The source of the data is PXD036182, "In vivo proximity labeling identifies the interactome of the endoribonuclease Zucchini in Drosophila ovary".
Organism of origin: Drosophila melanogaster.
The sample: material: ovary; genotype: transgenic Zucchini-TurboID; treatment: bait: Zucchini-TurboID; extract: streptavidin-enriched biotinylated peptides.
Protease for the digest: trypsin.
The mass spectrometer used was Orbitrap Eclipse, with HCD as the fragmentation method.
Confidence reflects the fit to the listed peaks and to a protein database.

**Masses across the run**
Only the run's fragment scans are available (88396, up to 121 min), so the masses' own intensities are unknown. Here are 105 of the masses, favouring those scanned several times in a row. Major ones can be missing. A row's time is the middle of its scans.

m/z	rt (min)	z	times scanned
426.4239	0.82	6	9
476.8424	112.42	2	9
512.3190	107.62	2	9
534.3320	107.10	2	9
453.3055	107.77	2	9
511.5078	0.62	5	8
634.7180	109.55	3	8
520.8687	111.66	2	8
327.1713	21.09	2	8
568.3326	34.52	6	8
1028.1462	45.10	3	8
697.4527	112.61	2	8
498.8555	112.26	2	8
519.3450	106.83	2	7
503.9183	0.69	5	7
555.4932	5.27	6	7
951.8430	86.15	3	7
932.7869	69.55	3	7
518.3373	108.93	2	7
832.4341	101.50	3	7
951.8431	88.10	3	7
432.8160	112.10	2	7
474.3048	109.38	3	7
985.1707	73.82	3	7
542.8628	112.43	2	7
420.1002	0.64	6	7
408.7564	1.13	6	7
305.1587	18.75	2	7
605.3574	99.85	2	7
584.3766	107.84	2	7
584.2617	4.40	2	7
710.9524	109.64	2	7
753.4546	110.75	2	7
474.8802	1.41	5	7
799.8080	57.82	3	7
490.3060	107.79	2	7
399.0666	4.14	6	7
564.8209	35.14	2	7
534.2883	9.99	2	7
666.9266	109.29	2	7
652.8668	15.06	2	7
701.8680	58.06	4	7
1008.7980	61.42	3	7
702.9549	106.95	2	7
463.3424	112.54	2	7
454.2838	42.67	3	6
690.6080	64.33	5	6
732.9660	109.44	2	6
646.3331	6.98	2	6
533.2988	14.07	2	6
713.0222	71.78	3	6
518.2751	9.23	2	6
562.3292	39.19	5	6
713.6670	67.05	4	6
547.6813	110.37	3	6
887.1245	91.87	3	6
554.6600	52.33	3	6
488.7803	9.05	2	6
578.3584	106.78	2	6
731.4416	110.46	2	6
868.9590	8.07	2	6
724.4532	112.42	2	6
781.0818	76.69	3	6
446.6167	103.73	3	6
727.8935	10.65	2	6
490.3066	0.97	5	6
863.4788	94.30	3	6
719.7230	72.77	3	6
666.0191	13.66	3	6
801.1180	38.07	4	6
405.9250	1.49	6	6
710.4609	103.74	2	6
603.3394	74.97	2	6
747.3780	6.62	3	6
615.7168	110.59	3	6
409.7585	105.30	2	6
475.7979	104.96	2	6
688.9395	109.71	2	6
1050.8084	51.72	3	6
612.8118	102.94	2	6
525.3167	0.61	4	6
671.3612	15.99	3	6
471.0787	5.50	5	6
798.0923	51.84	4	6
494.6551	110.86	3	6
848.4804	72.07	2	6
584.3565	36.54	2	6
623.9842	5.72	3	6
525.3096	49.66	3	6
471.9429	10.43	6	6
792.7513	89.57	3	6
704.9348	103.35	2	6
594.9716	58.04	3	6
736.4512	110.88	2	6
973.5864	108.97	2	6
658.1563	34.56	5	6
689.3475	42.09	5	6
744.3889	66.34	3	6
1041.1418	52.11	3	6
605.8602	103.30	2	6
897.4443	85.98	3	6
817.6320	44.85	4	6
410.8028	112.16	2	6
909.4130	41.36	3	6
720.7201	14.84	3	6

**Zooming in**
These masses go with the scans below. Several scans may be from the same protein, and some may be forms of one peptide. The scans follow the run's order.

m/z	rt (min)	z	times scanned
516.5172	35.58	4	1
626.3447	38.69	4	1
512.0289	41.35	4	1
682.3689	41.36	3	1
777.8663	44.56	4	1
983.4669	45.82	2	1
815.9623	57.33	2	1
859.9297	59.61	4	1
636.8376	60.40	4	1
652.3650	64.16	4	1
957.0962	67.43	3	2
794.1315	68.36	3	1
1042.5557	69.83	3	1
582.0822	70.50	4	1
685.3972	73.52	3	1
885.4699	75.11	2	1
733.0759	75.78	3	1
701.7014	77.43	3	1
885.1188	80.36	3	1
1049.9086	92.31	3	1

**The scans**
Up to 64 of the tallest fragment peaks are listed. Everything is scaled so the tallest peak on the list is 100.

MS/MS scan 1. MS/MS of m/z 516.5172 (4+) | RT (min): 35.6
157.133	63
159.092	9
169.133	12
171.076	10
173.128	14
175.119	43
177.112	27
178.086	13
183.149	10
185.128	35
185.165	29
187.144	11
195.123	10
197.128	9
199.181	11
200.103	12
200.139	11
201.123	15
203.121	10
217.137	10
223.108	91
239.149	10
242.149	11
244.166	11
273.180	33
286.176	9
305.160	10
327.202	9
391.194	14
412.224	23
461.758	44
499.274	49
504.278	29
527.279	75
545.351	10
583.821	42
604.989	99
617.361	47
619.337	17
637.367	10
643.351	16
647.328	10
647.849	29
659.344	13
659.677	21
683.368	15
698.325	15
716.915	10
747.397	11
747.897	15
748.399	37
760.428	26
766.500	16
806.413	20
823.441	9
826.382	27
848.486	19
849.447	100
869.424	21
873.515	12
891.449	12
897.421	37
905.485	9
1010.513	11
Assigned peaks:
175.119,y(1)
545.351,y(4)
273.180,y(4)++
823.441,y(6)
412.224,y(6)++
461.758,y(7)++
527.279,y(8)++
583.821,y(9)++
619.337,y(10)++
647.849,y(11)++
683.368,y(12)++
747.397,y(14)++
604.989,y(16)+++
659.344,y(17)+++
698.325,b(6)
826.382,b(8)
897.421,b(9)
1010.513,b(10)
643.351,y(5)-NH3
806.413,y(6)-NH3
905.485,y(7)-NH3
223.108,a(2)
869.424,a(9)
157.133,int(AL-CO)
185.128,int(AL)
200.103,int(GAA)
242.149,int(GAL)
659.677,y(17)+++ isotope
747.897,y(14)++ isotope
Possible peptides:
1. SYYRGAAGALMVYDITRR: 0.99
From: Ras-related protein Rab-14 (Rab14, Q86BK8)

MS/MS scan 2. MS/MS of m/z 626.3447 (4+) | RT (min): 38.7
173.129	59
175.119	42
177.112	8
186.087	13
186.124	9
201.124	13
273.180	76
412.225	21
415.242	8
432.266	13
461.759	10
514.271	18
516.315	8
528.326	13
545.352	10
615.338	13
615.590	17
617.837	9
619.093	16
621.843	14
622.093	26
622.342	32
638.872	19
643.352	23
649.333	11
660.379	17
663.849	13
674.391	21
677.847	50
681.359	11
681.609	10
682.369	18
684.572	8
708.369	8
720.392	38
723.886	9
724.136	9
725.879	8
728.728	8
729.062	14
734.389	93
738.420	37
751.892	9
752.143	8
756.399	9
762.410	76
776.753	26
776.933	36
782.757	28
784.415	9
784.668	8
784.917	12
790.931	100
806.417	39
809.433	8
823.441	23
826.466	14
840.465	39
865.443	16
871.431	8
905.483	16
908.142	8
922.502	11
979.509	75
Assigned peaks:
175.119,y(1)
432.266,y(3)
545.352,y(4)
273.180,y(4)++
660.379,y(5)
823.441,y(6)
412.225,y(6)++
461.759,y(7)++
638.872,y(11)++
674.391,y(12)++
738.420,y(14)++
682.369,y(18)+++
201.124,b(2)
708.369,b(6)
871.431,b(7)
514.271,b(8)++
677.847,b(13)++
734.389,b(14)++
790.931,b(15)++
840.465,b(16)++
979.509,b(18)++
776.753,b(21)+++
415.242,y(3)-NH3
528.326,y(4)-NH3
643.352,y(5)-NH3
806.417,y(6)-NH3
905.483,y(7)-NH3
725.879,b(14)-NH3++
173.129,a(2)
621.843,parent-H2O++++
622.093,parent-NH3++++
622.342,parent-NH3++++ isotope
Possible peptides:
1. SITRSYYRGAAGALLVYDITRR: 0.99
From: Ras-related protein Rab-2 (Rab2, O18333)

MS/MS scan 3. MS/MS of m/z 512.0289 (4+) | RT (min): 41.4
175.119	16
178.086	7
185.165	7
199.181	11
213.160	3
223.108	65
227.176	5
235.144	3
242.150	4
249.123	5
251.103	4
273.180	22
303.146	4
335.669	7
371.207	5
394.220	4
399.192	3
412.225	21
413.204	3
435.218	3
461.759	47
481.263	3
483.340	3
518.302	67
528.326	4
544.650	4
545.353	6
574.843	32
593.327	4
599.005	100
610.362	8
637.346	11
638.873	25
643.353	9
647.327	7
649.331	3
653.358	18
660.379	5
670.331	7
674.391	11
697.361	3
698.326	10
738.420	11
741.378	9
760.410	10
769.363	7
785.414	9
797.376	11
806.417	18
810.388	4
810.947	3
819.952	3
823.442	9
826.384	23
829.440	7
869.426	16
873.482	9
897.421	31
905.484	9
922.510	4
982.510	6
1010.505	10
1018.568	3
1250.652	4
Relative to scan 2, the neutral mass is about 457.26 Da lighter. The peaks in common include scan 2's y(4)++, y(5), y(6), y(6)++, y(7)++, y(11)++, y(12)++ and y(14)++. Moved by the same mass: scan 2's b(6) to 251.103 (b(2) here).
Assigned peaks:
175.119,y(1)
545.353,y(4)
273.180,y(4)++
660.379,y(5)
823.442,y(6)
412.225,y(6)++
922.510,y(7)
461.759,y(7)++
518.302,y(8)++
574.843,y(9)++
610.362,y(10)++
638.873,y(11)++
674.391,y(12)++
738.420,y(14)++
544.650,y(15)+++
599.005,y(16)+++
653.358,y(17)+++
251.103,b(2)
698.326,b(6)
769.363,b(7)
826.384,b(8)
897.421,b(9)
1010.505,b(10)
528.326,y(4)-NH3
643.353,y(5)-NH3
806.417,y(6)-NH3
905.484,y(7)-NH3
1018.568,y(8)-NH3
223.108,a(2)
670.331,a(6)
869.426,a(9)
982.510,a(10)
185.165,int(LV-CO)
199.181,int(LL-CO)
213.160,int(LV)
227.176,int(LL)
242.150,int(GAL)
Possible peptides:
1. SYYRGAAGALLVYDITRR: 0.99
From: Ras-related protein Rab-2 (Rab2, O18333)

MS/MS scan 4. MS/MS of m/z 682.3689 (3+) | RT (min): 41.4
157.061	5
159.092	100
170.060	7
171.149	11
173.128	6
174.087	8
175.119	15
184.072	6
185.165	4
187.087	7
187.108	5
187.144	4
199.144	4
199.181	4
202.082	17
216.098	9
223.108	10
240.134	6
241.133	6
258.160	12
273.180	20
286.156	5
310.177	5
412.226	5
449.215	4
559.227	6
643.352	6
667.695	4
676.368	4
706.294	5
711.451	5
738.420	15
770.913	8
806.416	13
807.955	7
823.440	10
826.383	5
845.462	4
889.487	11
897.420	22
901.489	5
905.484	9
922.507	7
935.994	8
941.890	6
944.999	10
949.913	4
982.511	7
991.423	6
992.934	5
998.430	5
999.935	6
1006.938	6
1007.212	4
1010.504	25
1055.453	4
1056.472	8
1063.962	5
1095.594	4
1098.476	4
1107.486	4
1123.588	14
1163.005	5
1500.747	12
Same neutral mass as scan 3, in a different charge state and at about the same time. Shared peaks include scan 3's b(9), b(10), y(1), y(4)++, y(6), y(6)++, y(7) and y(14)++.
Assigned peaks:
175.119,y(1)
273.180,y(4)++
823.440,y(6)
412.226,y(6)++
922.507,y(7)
738.420,y(14)++
826.383,b(8)
897.420,b(9)
449.215,b(9)++
1010.504,b(10)
1123.588,b(11)
1500.747,b(14)
935.994,b(17)++
643.352,y(5)-NH3
806.416,y(6)-NH3
905.484,y(7)-NH3
807.955,y(15)-NH3++
889.487,y(16)-NH3++
223.108,a(2)
982.511,a(10)
1095.594,a(11)
676.368,parent-H2O+++
Possible peptides:
1. SYYRGAAGALLVYDITRR: 0.90
From: Ras-related protein Rab-2 (Rab2, O18333)

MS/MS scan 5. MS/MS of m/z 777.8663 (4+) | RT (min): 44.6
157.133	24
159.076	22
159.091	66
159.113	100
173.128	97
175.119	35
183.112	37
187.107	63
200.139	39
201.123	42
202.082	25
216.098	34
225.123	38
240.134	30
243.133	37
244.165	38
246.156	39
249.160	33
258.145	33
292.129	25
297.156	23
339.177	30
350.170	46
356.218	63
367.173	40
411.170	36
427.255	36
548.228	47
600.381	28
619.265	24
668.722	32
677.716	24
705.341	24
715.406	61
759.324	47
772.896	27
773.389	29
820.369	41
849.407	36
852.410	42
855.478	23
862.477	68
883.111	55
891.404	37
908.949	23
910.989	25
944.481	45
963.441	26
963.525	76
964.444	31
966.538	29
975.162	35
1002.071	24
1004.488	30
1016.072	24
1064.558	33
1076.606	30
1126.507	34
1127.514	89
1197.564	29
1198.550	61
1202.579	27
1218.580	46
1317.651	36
Assigned peaks:
175.119,y(1)
246.156,y(2)
852.410,y(14)++
908.949,y(15)++
159.076,a(2)
Possible peptides:
1. DANEDNLADYVAITC(+57.02)AYNYVSQKKDAR at M+1: 0.60
From: UDP-glucose:glycoprotein glucosyltransferase (Uggt, Q09332), if the peptide is right

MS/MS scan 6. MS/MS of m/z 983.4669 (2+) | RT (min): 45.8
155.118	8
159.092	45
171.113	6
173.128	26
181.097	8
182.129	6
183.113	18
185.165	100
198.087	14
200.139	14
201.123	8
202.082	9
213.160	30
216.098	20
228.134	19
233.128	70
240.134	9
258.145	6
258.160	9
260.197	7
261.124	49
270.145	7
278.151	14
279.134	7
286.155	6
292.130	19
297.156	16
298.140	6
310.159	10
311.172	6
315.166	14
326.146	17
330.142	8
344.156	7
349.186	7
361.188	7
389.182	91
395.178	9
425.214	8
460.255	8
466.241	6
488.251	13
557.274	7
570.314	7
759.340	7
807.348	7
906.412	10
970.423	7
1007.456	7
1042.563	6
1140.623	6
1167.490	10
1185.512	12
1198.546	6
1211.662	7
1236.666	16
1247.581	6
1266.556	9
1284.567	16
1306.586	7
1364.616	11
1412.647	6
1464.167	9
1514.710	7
Assigned peaks: no ion series assigned
Possible peptides: unassigned

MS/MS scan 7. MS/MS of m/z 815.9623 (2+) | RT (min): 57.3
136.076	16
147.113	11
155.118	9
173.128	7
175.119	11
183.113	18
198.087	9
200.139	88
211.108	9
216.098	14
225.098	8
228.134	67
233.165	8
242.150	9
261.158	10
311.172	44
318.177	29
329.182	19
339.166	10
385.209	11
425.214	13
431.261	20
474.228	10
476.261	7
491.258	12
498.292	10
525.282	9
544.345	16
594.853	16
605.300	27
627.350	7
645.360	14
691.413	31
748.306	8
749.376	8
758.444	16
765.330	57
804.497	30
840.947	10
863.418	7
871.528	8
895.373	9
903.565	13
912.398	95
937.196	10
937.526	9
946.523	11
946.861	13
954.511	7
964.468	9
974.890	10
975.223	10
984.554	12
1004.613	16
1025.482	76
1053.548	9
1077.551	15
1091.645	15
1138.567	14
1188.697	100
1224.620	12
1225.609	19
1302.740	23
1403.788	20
Assigned peaks:
147.113,y(1)
261.158,y(2)
318.177,y(3)
431.261,y(4)
544.345,y(5)
691.413,y(6)
804.497,y(7)
903.565,y(8)
1004.613,y(9)
1091.645,y(10)
1188.697,y(11)
594.853,y(11)++
1302.740,y(12)
1403.788,y(13)
228.134,b(2)
329.182,b(3)
211.108,b(2)-NH3
311.172,b(3)-H2O
425.214,b(4)-H2O
200.139,a(2)
198.087,int(TN-H2O)
216.098,int(TN)
385.209,int(PSTV)
498.292,int(PSTVI)
645.360,int(PSTVIF)
Possible peptides:
1. NLTNPSTVIFLIGNK: 0.99
From: Ras-related protein Rab-14 (Rab14, Q86BK8)

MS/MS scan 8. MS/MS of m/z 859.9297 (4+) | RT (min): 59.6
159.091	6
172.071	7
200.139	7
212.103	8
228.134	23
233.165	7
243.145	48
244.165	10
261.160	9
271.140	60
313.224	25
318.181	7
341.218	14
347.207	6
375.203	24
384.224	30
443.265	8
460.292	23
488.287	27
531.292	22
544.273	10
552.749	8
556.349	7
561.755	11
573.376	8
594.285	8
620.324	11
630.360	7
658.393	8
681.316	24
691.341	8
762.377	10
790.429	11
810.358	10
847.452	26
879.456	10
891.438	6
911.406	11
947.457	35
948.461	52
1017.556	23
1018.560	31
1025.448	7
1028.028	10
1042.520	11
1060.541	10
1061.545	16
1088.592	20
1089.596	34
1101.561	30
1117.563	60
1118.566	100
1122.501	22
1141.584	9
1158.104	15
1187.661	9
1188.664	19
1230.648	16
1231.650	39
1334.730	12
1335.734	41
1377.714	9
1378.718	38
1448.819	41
Assigned peaks:
594.285,y(6)
681.316,y(7)
810.358,y(8)
911.406,y(9)
1025.448,y(10)
1122.501,y(11)
561.755,y(11)++
879.456,b(8)
1042.520,b(9)
1141.584,b(10)
1028.028,b(19)++
1101.561,b(20)++
1158.104,b(21)++
552.749,y(11)-H2O++
318.181,int(VAF)
Possible peptides:
1. DLLTHALDYVQSGESVRVAFIPNTESSSASSR: 0.90
From: UDP-glucose:glycoprotein glucosyltransferase (Uggt, Q09332)
Probable second peptide in the scan: IGGIFIGIGQAFGDQPK (2+), giving b(3) 228.134, y(2) 244.165, b(4) 341.218, b(5) 488.287, y(5) 544.273, b(7) 658.393, y(6) 691.341, y(7) 762.377, y(9) 947.457, y(10) 1060.541, y(11) 1117.563, y(12) 1230.648, y(13) 1377.714

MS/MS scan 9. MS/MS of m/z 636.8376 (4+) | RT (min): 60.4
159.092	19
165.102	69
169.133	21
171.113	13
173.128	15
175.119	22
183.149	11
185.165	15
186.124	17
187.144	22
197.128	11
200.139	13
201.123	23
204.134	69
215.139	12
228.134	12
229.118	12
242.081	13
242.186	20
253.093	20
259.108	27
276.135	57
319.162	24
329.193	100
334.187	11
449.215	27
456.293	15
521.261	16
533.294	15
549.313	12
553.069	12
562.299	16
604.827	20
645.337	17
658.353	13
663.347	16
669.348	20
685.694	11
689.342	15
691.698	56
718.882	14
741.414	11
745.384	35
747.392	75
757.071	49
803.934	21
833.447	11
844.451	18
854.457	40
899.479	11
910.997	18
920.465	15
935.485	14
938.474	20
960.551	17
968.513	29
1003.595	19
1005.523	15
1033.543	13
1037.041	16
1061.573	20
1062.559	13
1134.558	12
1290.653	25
Assigned peaks:
204.134,y(2)
319.162,y(3)
533.294,y(5)
1061.573,y(10)
604.827,y(11)++
669.348,y(12)++
718.882,y(13)++
747.392,y(14)++
803.934,y(15)++
854.457,y(16)++
910.997,y(17)++
968.513,y(18)++
1037.041,y(19)++
691.698,y(19)+++
757.071,y(21)+++
276.135,b(2)
938.474,b(8)
186.124,y(2)-H2O
259.108,b(2)-NH3
920.465,b(8)-H2O
1033.543,b(9)-H2O
169.133,int(PV-CO)
171.113,int(IG)
187.144,int(LT-CO)
197.128,int(PV)
201.123,int(DL-CO)
215.139,int(LT)
229.118,int(DL)
253.093,int(HD)
334.187,int(PVH)
449.215,int(PVHD)
562.299,int(PVHDL)
663.347,int(PVHDLT)
Possible peptides:
1. FQPVHDLTIGVEFGARMITIDGK: 0.99
From: Ras-related protein Rab-2 (Rab2, O18333)

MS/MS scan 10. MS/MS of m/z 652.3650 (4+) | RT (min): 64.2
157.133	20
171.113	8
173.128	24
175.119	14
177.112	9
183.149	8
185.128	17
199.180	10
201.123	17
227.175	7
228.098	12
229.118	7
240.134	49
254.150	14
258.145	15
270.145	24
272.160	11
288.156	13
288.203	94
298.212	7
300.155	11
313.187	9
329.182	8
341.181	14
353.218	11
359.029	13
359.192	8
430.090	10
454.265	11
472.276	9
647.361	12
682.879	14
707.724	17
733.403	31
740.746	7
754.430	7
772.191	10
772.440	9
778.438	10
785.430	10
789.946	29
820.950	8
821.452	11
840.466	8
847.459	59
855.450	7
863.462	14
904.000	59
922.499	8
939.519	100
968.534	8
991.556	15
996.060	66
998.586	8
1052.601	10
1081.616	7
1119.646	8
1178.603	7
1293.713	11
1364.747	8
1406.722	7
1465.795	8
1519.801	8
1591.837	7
Assigned peaks:
175.119,y(1)
288.203,y(2)
863.462,y(7)
991.556,y(8)
1119.646,y(9)
1293.713,y(11)
647.361,y(11)++
1364.747,y(12)
682.879,y(12)++
1465.795,y(13)
733.403,y(13)++
789.946,y(14)++
847.459,y(15)++
904.000,y(16)++
939.519,y(17)++
996.060,y(18)++
1052.601,y(19)++
258.145,b(3)
329.182,b(4)
240.134,b(3)-H2O
157.133,int(LA-CO)
173.128,int(SL-CO)
185.128,int(LA)
199.180,int(LL-CO)
201.123,int(SL)
227.175,int(LL)
229.118,int(LD)
254.150,int(SLA-H2O)
270.145,int(SSL-H2O)
272.160,int(SLA)
288.156,int(SSL)
298.212,int(LLA)
300.155,int(ALD)
359.192,int(SLAS)
Possible peptides:
1. GSLASSLLALDLTASSKKEFAIDIR: 0.99
From: UDP-glucose:glycoprotein glucosyltransferase (Uggt, Q09332)

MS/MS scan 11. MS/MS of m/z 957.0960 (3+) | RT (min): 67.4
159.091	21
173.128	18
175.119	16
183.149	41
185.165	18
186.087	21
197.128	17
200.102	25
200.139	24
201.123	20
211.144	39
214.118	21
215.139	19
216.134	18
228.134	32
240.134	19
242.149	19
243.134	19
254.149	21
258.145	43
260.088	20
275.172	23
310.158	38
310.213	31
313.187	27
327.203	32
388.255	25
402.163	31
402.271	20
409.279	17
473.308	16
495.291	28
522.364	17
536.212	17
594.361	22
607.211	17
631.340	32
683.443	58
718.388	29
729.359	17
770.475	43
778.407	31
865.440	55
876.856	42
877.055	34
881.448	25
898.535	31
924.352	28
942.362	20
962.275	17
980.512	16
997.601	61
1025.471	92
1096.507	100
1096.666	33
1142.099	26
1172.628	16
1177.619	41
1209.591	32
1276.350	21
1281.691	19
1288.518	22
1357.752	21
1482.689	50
Assigned peaks:
275.172,y(2)
388.255,y(3)
631.340,y(5)
778.407,y(6)
865.440,y(7)
1025.471,y(8)
1096.507,y(9)
1209.591,y(10)
1482.689,y(13)
607.211,b(6)
942.362,b(9)
1288.518,b(12)
258.145,y(2)-NH3
924.352,b(9)-H2O
Possible peptides:
1. SSGSC(+57.02)QSFTFAQVGSELAC(+57.02)SFNELQK: 0.90
From: UDP-glucose:glycoprotein glucosyltransferase (Uggt, Q09332)

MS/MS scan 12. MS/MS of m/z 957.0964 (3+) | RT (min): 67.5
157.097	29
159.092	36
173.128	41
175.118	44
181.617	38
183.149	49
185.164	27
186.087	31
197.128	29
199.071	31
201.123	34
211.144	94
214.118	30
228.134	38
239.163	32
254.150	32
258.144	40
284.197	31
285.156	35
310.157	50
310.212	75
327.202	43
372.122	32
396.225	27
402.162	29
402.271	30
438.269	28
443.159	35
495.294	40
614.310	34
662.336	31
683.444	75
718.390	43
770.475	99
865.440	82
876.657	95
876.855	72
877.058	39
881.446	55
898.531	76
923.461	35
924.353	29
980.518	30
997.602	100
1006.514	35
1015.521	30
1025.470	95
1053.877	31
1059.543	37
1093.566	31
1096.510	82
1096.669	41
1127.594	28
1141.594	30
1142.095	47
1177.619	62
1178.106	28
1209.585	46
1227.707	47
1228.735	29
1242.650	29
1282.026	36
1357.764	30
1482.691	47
Same precursor as scan 11 and at about the same time. Shared peaks include that scan's y(7), y(8), y(9), y(10) and y(13).
Assigned peaks:
865.440,y(7)
1025.470,y(8)
1096.510,y(9)
1209.585,y(10)
1482.691,y(13)
258.144,y(2)-NH3
614.310,y(5)-NH3
924.353,b(9)-H2O
Possible peptides:
1. SSGSC(+57.02)QSFTFAQVGSELAC(+57.02)SFNELQK: 0.60
From: UDP-glucose:glycoprotein glucosyltransferase (Uggt, Q09332), if the peptide is right

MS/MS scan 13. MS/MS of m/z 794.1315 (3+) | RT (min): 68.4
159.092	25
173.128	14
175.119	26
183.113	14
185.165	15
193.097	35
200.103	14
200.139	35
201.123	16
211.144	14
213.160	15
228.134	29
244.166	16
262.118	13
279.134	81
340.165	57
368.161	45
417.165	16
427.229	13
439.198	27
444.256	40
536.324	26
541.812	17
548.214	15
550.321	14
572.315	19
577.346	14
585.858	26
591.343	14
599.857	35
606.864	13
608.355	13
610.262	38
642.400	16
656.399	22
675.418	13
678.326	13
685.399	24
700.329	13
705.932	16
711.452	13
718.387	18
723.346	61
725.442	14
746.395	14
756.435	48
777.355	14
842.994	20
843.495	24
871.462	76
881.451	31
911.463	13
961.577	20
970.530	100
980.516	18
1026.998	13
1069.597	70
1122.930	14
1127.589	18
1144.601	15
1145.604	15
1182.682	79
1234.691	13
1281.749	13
Assigned peaks:
175.119,y(1)
444.256,y(4)
572.315,y(5)
685.399,y(6)
756.435,y(7)
871.462,y(8)
970.530,y(9)
1069.597,y(10)
1182.682,y(11)
1281.749,y(12)
228.134,b(2)
725.442,b(6)
550.321,b(9)++
599.857,b(10)++
656.399,b(11)++
705.932,b(12)++
427.229,y(4)-NH3
541.812,b(9)-NH3++
591.343,b(10)-NH3++
200.139,a(2)
185.165,int(LV-CO)
213.160,int(LV)
262.118,int(FN)
Possible peptides:
1. NIRKNVFNLVLVVDALQPTAR: 0.99
From: UDP-glucose:glycoprotein glucosyltransferase (Uggt, Q09332)

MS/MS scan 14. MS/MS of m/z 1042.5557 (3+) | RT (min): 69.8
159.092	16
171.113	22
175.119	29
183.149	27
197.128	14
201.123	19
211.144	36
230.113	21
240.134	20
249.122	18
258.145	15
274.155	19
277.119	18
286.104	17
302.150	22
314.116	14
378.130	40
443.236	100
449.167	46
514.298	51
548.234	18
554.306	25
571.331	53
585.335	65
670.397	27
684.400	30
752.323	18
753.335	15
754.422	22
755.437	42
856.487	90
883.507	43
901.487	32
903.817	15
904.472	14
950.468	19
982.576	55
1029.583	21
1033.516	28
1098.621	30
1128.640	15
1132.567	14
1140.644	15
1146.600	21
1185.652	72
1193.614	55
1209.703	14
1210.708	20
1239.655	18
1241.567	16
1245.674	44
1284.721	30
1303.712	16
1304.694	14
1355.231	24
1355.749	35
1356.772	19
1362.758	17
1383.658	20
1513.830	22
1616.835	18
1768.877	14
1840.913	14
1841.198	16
Assigned peaks:
175.119,y(1)
554.306,y(5)
754.422,y(7)
901.487,y(8)
1029.583,y(9)
1362.758,y(12)
1193.614,y(20)++
1355.231,y(23)++
1128.640,b(10)
286.104,b(3)-H2O
159.092,immonium W
Possible peptides:
1. ESSLPIIPKYFSSQWSFVKFSIPQGPR: 0.90
From: LD32381p (Dmel\CG11975, Q9VHJ2)

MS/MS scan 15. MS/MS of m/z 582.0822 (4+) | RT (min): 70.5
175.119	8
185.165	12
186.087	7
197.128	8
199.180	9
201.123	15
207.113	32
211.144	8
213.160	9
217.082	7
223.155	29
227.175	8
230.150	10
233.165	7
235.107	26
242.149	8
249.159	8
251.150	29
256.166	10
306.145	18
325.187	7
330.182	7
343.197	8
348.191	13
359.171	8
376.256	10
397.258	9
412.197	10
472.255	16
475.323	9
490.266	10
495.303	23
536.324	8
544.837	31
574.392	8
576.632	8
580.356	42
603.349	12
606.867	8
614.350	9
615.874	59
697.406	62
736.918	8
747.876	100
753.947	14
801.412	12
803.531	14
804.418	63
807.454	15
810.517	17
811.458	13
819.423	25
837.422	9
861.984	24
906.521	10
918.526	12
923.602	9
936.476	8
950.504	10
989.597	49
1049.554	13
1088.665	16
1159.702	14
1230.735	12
Assigned peaks:
376.256,y(3)
475.323,y(4)
574.392,y(5)
803.531,y(7)
989.597,y(9)
495.303,y(9)++
1088.665,y(10)
544.837,y(10)++
1159.702,y(11)
580.356,y(11)++
1230.735,y(12)
615.874,y(12)++
697.406,y(13)++
753.947,y(14)++
811.458,y(15)++
861.984,y(16)++
918.526,y(17)++
256.166,b(3)
343.197,b(4)
490.266,b(5)
603.349,b(6)
819.423,b(8)
536.324,y(10)-NH3++
606.867,y(12)-H2O++
325.187,b(4)-H2O
472.255,b(5)-H2O
801.412,b(8)-H2O
201.123,int(LS)
207.113,int(SF-CO)
217.082,int(TD)
230.150,int(TK)
235.107,int(SF)
242.149,int(AAV)
306.145,int(YAA)
330.182,int(LSF-H2O)
348.191,int(LSF)
Possible peptides:
1. AALSFLTDIYAAVGETKVVTKK: 0.99
From: UDP-glucose:glycoprotein glucosyltransferase (Uggt, Q09332)

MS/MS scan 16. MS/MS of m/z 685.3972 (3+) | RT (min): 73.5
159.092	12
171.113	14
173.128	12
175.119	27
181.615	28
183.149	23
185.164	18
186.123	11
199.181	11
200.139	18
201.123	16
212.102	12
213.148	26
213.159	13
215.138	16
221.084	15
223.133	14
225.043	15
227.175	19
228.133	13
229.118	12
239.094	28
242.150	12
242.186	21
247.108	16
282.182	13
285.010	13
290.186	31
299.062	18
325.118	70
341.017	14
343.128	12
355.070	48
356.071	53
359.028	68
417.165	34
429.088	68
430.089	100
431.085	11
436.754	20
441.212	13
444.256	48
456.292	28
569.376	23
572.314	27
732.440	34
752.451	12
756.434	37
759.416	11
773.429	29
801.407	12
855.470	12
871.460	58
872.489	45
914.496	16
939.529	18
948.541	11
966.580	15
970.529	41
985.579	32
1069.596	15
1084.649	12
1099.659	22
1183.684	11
Compared with scan 13, this peptide measures about 326.20 Da lighter. Recurring here: scan 13's y(1), y(4), y(5), y(7), y(8), y(9) and y(10). Shifted by that mass, divided by the ion's charge: that scan's b(10)++ to 436.754 (b(7)++ here).
Assigned peaks:
175.119,y(1)
444.256,y(4)
572.314,y(5)
756.434,y(7)
871.460,y(8)
970.529,y(9)
1069.596,y(10)
773.429,b(6)
872.489,b(7)
436.754,b(7)++
985.579,b(8)
1084.649,b(9)
855.470,b(7)-NH3
Possible peptides:
1. K(+57.02)NVFNLVLVVDALQPTAR: 0.65
2. (+57.02)-KNVFNLVLVVDALQPTAR: 0.20
The site of the modification is ambiguous.
From: UDP-glucose:glycoprotein glucosyltransferase (Uggt, Q09332)

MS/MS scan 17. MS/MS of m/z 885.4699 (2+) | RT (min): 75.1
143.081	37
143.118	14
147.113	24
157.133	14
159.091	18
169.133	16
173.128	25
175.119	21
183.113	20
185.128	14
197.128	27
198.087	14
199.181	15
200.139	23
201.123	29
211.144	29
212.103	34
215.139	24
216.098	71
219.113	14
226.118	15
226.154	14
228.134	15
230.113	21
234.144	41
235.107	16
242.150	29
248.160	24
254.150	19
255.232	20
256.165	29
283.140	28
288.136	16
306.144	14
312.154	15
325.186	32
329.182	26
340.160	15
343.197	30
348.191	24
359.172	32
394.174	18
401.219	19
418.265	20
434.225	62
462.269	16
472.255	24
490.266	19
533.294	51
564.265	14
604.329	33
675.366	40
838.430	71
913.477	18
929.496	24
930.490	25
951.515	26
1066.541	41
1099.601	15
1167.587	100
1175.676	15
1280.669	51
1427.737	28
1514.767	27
Compared with scan 15, this peptide measures about 555.37 Da lighter. Shared peaks include scan 15's b(3), b(4) and b(5). Moved by the same mass: scan 15's y(7) to 248.160 (y(2) here), y(9) to 434.225 (y(4) here), y(10) to 533.294 (y(5) here), y(11) to 604.329 (y(6) here), y(12) to 675.366 (y(7) here).
Assigned peaks:
147.113,y(1)
248.160,y(2)
434.225,y(4)
533.294,y(5)
604.329,y(6)
675.366,y(7)
838.430,y(8)
951.515,y(9)
1066.541,y(10)
1167.587,y(11)
1280.669,y(12)
1427.737,y(13)
1514.767,y(14)
143.081,b(2)
256.165,b(3)
343.197,b(4)
490.266,b(5)
325.186,b(4)-H2O
472.255,b(5)-H2O
462.269,a(5)
157.133,int(AL-CO)
173.128,int(LS-CO)
183.113,int(LS-H2O)
185.128,int(AL)
197.128,int(LT-H2O)
201.123,int(LS)
215.139,int(LT)
228.134,int(AVG)
235.107,int(SF)
242.150,int(AAV)
306.144,int(YAA)
348.191,int(LSF)
Possible peptides:
1. AALSFLTDIYAAVGETK: 0.99
From: UDP-glucose:glycoprotein glucosyltransferase (Uggt, Q09332)

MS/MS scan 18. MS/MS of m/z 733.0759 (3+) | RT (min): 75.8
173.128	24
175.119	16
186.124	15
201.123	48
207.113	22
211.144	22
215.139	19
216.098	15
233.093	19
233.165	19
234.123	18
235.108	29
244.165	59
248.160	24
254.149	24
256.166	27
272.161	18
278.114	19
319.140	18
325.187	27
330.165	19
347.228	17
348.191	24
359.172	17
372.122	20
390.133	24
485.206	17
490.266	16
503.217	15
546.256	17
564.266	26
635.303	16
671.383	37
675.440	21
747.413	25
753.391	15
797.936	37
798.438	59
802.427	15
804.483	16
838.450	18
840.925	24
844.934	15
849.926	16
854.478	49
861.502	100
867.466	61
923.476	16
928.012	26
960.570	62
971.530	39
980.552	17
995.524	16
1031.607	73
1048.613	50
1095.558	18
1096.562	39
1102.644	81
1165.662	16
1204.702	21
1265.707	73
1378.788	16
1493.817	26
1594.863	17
Relative to scan 15, this peptide measures about 128.09 Da lighter. Recurring here: that scan's b(3) and b(5). Moved by the same mass: scan 15's y(3) to 248.160 (y(2) here), y(4) to 347.228 (y(3) here), y(7) to 675.440 (y(6) here), y(9) to 861.502 (y(8) here), y(10) to 960.570 (y(9) here).
Assigned peaks:
248.160,y(2)
347.228,y(3)
675.440,y(6)
804.483,y(7)
861.502,y(8)
960.570,y(9)
1031.607,y(10)
1102.644,y(11)
1265.707,y(12)
1378.788,y(13)
1493.817,y(14)
747.413,y(14)++
1594.863,y(15)
797.936,y(15)++
854.478,y(16)++
928.012,y(17)++
971.530,y(18)++
256.166,b(3)
490.266,b(5)
215.139,y(4)-NH3++
325.187,b(4)-H2O
173.128,int(LS-CO)
201.123,int(LS)
207.113,int(SF-CO)
235.108,int(SF)
254.149,int(ALS-H2O)
272.161,int(ALS)
330.165,int(LTD)
348.191,int(LSF)
798.438,y(15)++ isotope
Possible peptides:
1. AALSFLTDIYAAVGETKVVTK: 0.99
From: UDP-glucose:glycoprotein glucosyltransferase (Uggt, Q09332)

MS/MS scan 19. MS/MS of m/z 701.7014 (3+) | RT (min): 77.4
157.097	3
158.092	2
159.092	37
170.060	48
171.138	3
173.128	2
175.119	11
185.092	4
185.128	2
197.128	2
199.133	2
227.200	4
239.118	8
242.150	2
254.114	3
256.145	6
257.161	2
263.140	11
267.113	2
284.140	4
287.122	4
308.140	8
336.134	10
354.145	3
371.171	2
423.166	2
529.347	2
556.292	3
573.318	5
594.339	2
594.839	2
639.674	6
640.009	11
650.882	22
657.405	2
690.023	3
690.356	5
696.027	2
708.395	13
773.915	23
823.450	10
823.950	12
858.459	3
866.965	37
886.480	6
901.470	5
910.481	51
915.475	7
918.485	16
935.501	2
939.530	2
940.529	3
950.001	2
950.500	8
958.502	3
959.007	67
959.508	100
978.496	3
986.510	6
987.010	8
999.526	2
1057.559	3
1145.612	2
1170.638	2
Assigned peaks:
175.119,y(1)
573.318,y(5)
918.485,y(8)
594.339,y(10)++
650.882,y(11)++
708.395,y(12)++
773.915,y(13)++
823.450,y(14)++
866.965,y(15)++
910.481,y(16)++
959.007,y(17)++
639.674,y(17)+++
284.140,b(2)
371.171,b(3)
158.092,y(1)-NH3
556.292,y(5)-NH3
1057.559,y(9)-NH3
1170.638,y(10)-NH3
858.459,y(15)-NH3++
950.001,y(17)-H2O++
950.500,y(17)-NH3++
256.145,a(2)
696.027,parent-NH3+++
157.097,int(PS-CO)
185.092,int(PS)
159.092,immonium W
594.839,y(10)++ isotope
640.009,y(17)+++ isotope
823.950,y(14)++ isotope
959.508,y(17)++ isotope
Possible peptides:
1. WPSSVMDLLRPTFPGMLR: 0.99
From: UDP-glucose:glycoprotein glucosyltransferase (Uggt, Q09332)

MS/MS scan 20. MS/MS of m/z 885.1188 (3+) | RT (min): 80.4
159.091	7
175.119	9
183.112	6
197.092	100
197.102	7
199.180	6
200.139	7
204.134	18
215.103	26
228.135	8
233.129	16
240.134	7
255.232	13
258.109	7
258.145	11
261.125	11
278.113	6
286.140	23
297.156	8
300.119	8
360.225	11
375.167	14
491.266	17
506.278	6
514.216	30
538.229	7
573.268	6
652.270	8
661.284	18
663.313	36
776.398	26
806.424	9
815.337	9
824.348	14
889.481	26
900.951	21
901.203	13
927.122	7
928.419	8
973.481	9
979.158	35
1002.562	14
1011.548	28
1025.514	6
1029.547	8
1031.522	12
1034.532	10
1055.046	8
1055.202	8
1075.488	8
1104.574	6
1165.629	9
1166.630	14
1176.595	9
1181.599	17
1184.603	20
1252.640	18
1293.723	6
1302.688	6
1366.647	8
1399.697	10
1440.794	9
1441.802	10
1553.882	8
Assigned peaks:
204.134,y(2)
360.225,y(4)
491.266,y(5)
663.313,y(7)
776.398,y(8)
889.481,y(9)
1002.562,y(10)
1165.629,y(11)
1293.723,y(12)
1440.794,y(13)
1553.882,y(14)
1184.603,y(20)++
215.103,b(2)
286.140,b(3)
197.092,b(2)-H2O
258.145,a(3)
233.129,int(PY-CO)
240.134,int(AAP)
261.125,int(PY)
278.113,int(YN)
375.167,int(PYN)
538.229,int(PYNY)
652.270,int(PYNYN)
815.337,int(PYNYNY)
1441.802,y(13) isotope
Possible peptides:
1. (+42.01)-TAAPYNYNYIFKYIIIGDMGVGK: 0.99
From: Ras-related protein Rab-14 (Rab14, Q86BK8)

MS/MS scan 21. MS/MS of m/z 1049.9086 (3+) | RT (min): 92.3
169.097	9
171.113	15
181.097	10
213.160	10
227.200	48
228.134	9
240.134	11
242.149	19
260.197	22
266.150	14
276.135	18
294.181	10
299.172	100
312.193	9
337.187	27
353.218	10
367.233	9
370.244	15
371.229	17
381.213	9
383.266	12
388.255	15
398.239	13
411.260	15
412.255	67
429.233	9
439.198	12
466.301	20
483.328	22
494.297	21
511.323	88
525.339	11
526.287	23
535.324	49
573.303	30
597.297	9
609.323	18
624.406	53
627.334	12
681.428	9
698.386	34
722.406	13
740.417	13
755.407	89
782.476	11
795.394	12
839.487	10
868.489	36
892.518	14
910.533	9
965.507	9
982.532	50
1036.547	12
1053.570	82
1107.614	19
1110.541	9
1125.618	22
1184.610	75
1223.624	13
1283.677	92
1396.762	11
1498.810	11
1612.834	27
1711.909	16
Assigned peaks:
260.197,y(2)
388.255,y(3)
535.324,y(4)
698.386,y(5)
755.407,y(6)
868.489,y(7)
982.532,y(8)
1053.570,y(9)
1184.610,y(10)
1283.677,y(11)
1396.762,y(12)
1612.834,y(14)
1711.909,y(15)
171.113,b(2)
299.172,b(3)
412.255,b(4)
511.323,b(5)
624.406,b(6)
681.428,b(7)
782.476,b(8)
910.533,b(9)
1125.618,b(11)
370.244,y(3)-H2O
371.229,y(3)-NH3
965.507,y(8)-NH3
1036.547,y(9)-NH3
494.297,b(5)-NH3
892.518,b(9)-H2O
1107.614,b(11)-H2O
483.328,a(5)
213.160,int(LV)
228.134,int(NL)
242.149,int(LQ)
276.135,int(FQ)
294.181,int(PTL-H2O)
312.193,int(PTL)
383.266,int(LVLG)
411.260,int(PTLV)
429.233,int(TLVD)
439.198,int(YFQ)
526.287,int(PTLVD)
627.334,int(PTLVDT)
Possible peptides:
1. GLQLVLGTQSQPTLVDTIVMANLGYFQLK: 0.99
From: UDP-glucose:glycoprotein glucosyltransferase (Uggt, Q09332)

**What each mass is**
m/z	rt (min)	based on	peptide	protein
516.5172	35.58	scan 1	SYYRGAAGALMVYDITRR	Rab14
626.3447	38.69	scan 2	SITRSYYRGAAGALLVYDITRR	Rab2
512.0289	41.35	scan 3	SYYRGAAGALLVYDITRR	Rab2
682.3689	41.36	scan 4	SYYRGAAGALLVYDITRR	Rab2
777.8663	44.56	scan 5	DANEDNLADYVAITC(+57.02)AYNYVSQKKDAR at M+1 (uncertain)	Uggt, if the peptide is right
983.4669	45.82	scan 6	not assigned	-
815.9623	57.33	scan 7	NLTNPSTVIFLIGNK	Rab14
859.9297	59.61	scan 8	DLLTHALDYVQSGESVRVAFIPNTESSSASSR	Uggt
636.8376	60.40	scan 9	FQPVHDLTIGVEFGARMITIDGK	Rab2
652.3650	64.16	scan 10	GSLASSLLALDLTASSKKEFAIDIR	Uggt
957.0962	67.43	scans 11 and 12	SSGSC(+57.02)QSFTFAQVGSELAC(+57.02)SFNELQK	Uggt
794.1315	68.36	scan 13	NIRKNVFNLVLVVDALQPTAR	Uggt
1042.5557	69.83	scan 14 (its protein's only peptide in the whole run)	ESSLPIIPKYFSSQWSFVKFSIPQGPR	LD32381p (Q9VHJ2) (rests on one peptide)
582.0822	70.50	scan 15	AALSFLTDIYAAVGETKVVTKK	Uggt
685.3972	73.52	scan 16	K(+57.02)NVFNLVLVVDALQPTAR (site uncertain)	Uggt
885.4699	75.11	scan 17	AALSFLTDIYAAVGETK	Uggt
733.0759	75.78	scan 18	AALSFLTDIYAAVGETKVVTK	Uggt
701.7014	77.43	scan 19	WPSSVMDLLRPTFPGMLR	Uggt
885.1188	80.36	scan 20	(+42.01)-TAAPYNYNYIFKYIIIGDMGVGK	Rab14
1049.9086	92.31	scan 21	GLQLVLGTQSQPTLVDTIVMANLGYFQLK	Uggt

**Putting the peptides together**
- Scans 1, 7 and 20: 3 peptides of Ras-related protein Rab-14 (Rab14, Q86BK8). These scans cover residues 26-48, 103-120 and 135-149 of its 239 residues.
- Scans 2, 3, 4 and 9: 3 peptides of Ras-related protein Rab-2 (Rab2, O18333). These scans cover residues 31-53 and 70-91 of its 213 residues.
- Scans 8, 10, 11, 13, 15, 16, 17, 18, 19 and 21: 10 peptides of UDP-glucose:glycoprotein glucosyltransferase (Uggt, Q09332). These scans cover residues 127-152, 419-443, 462-500, 553-574, 768-799 and 1109-1137 of its 1548 residues. Scans 5 and 12 may belong here too.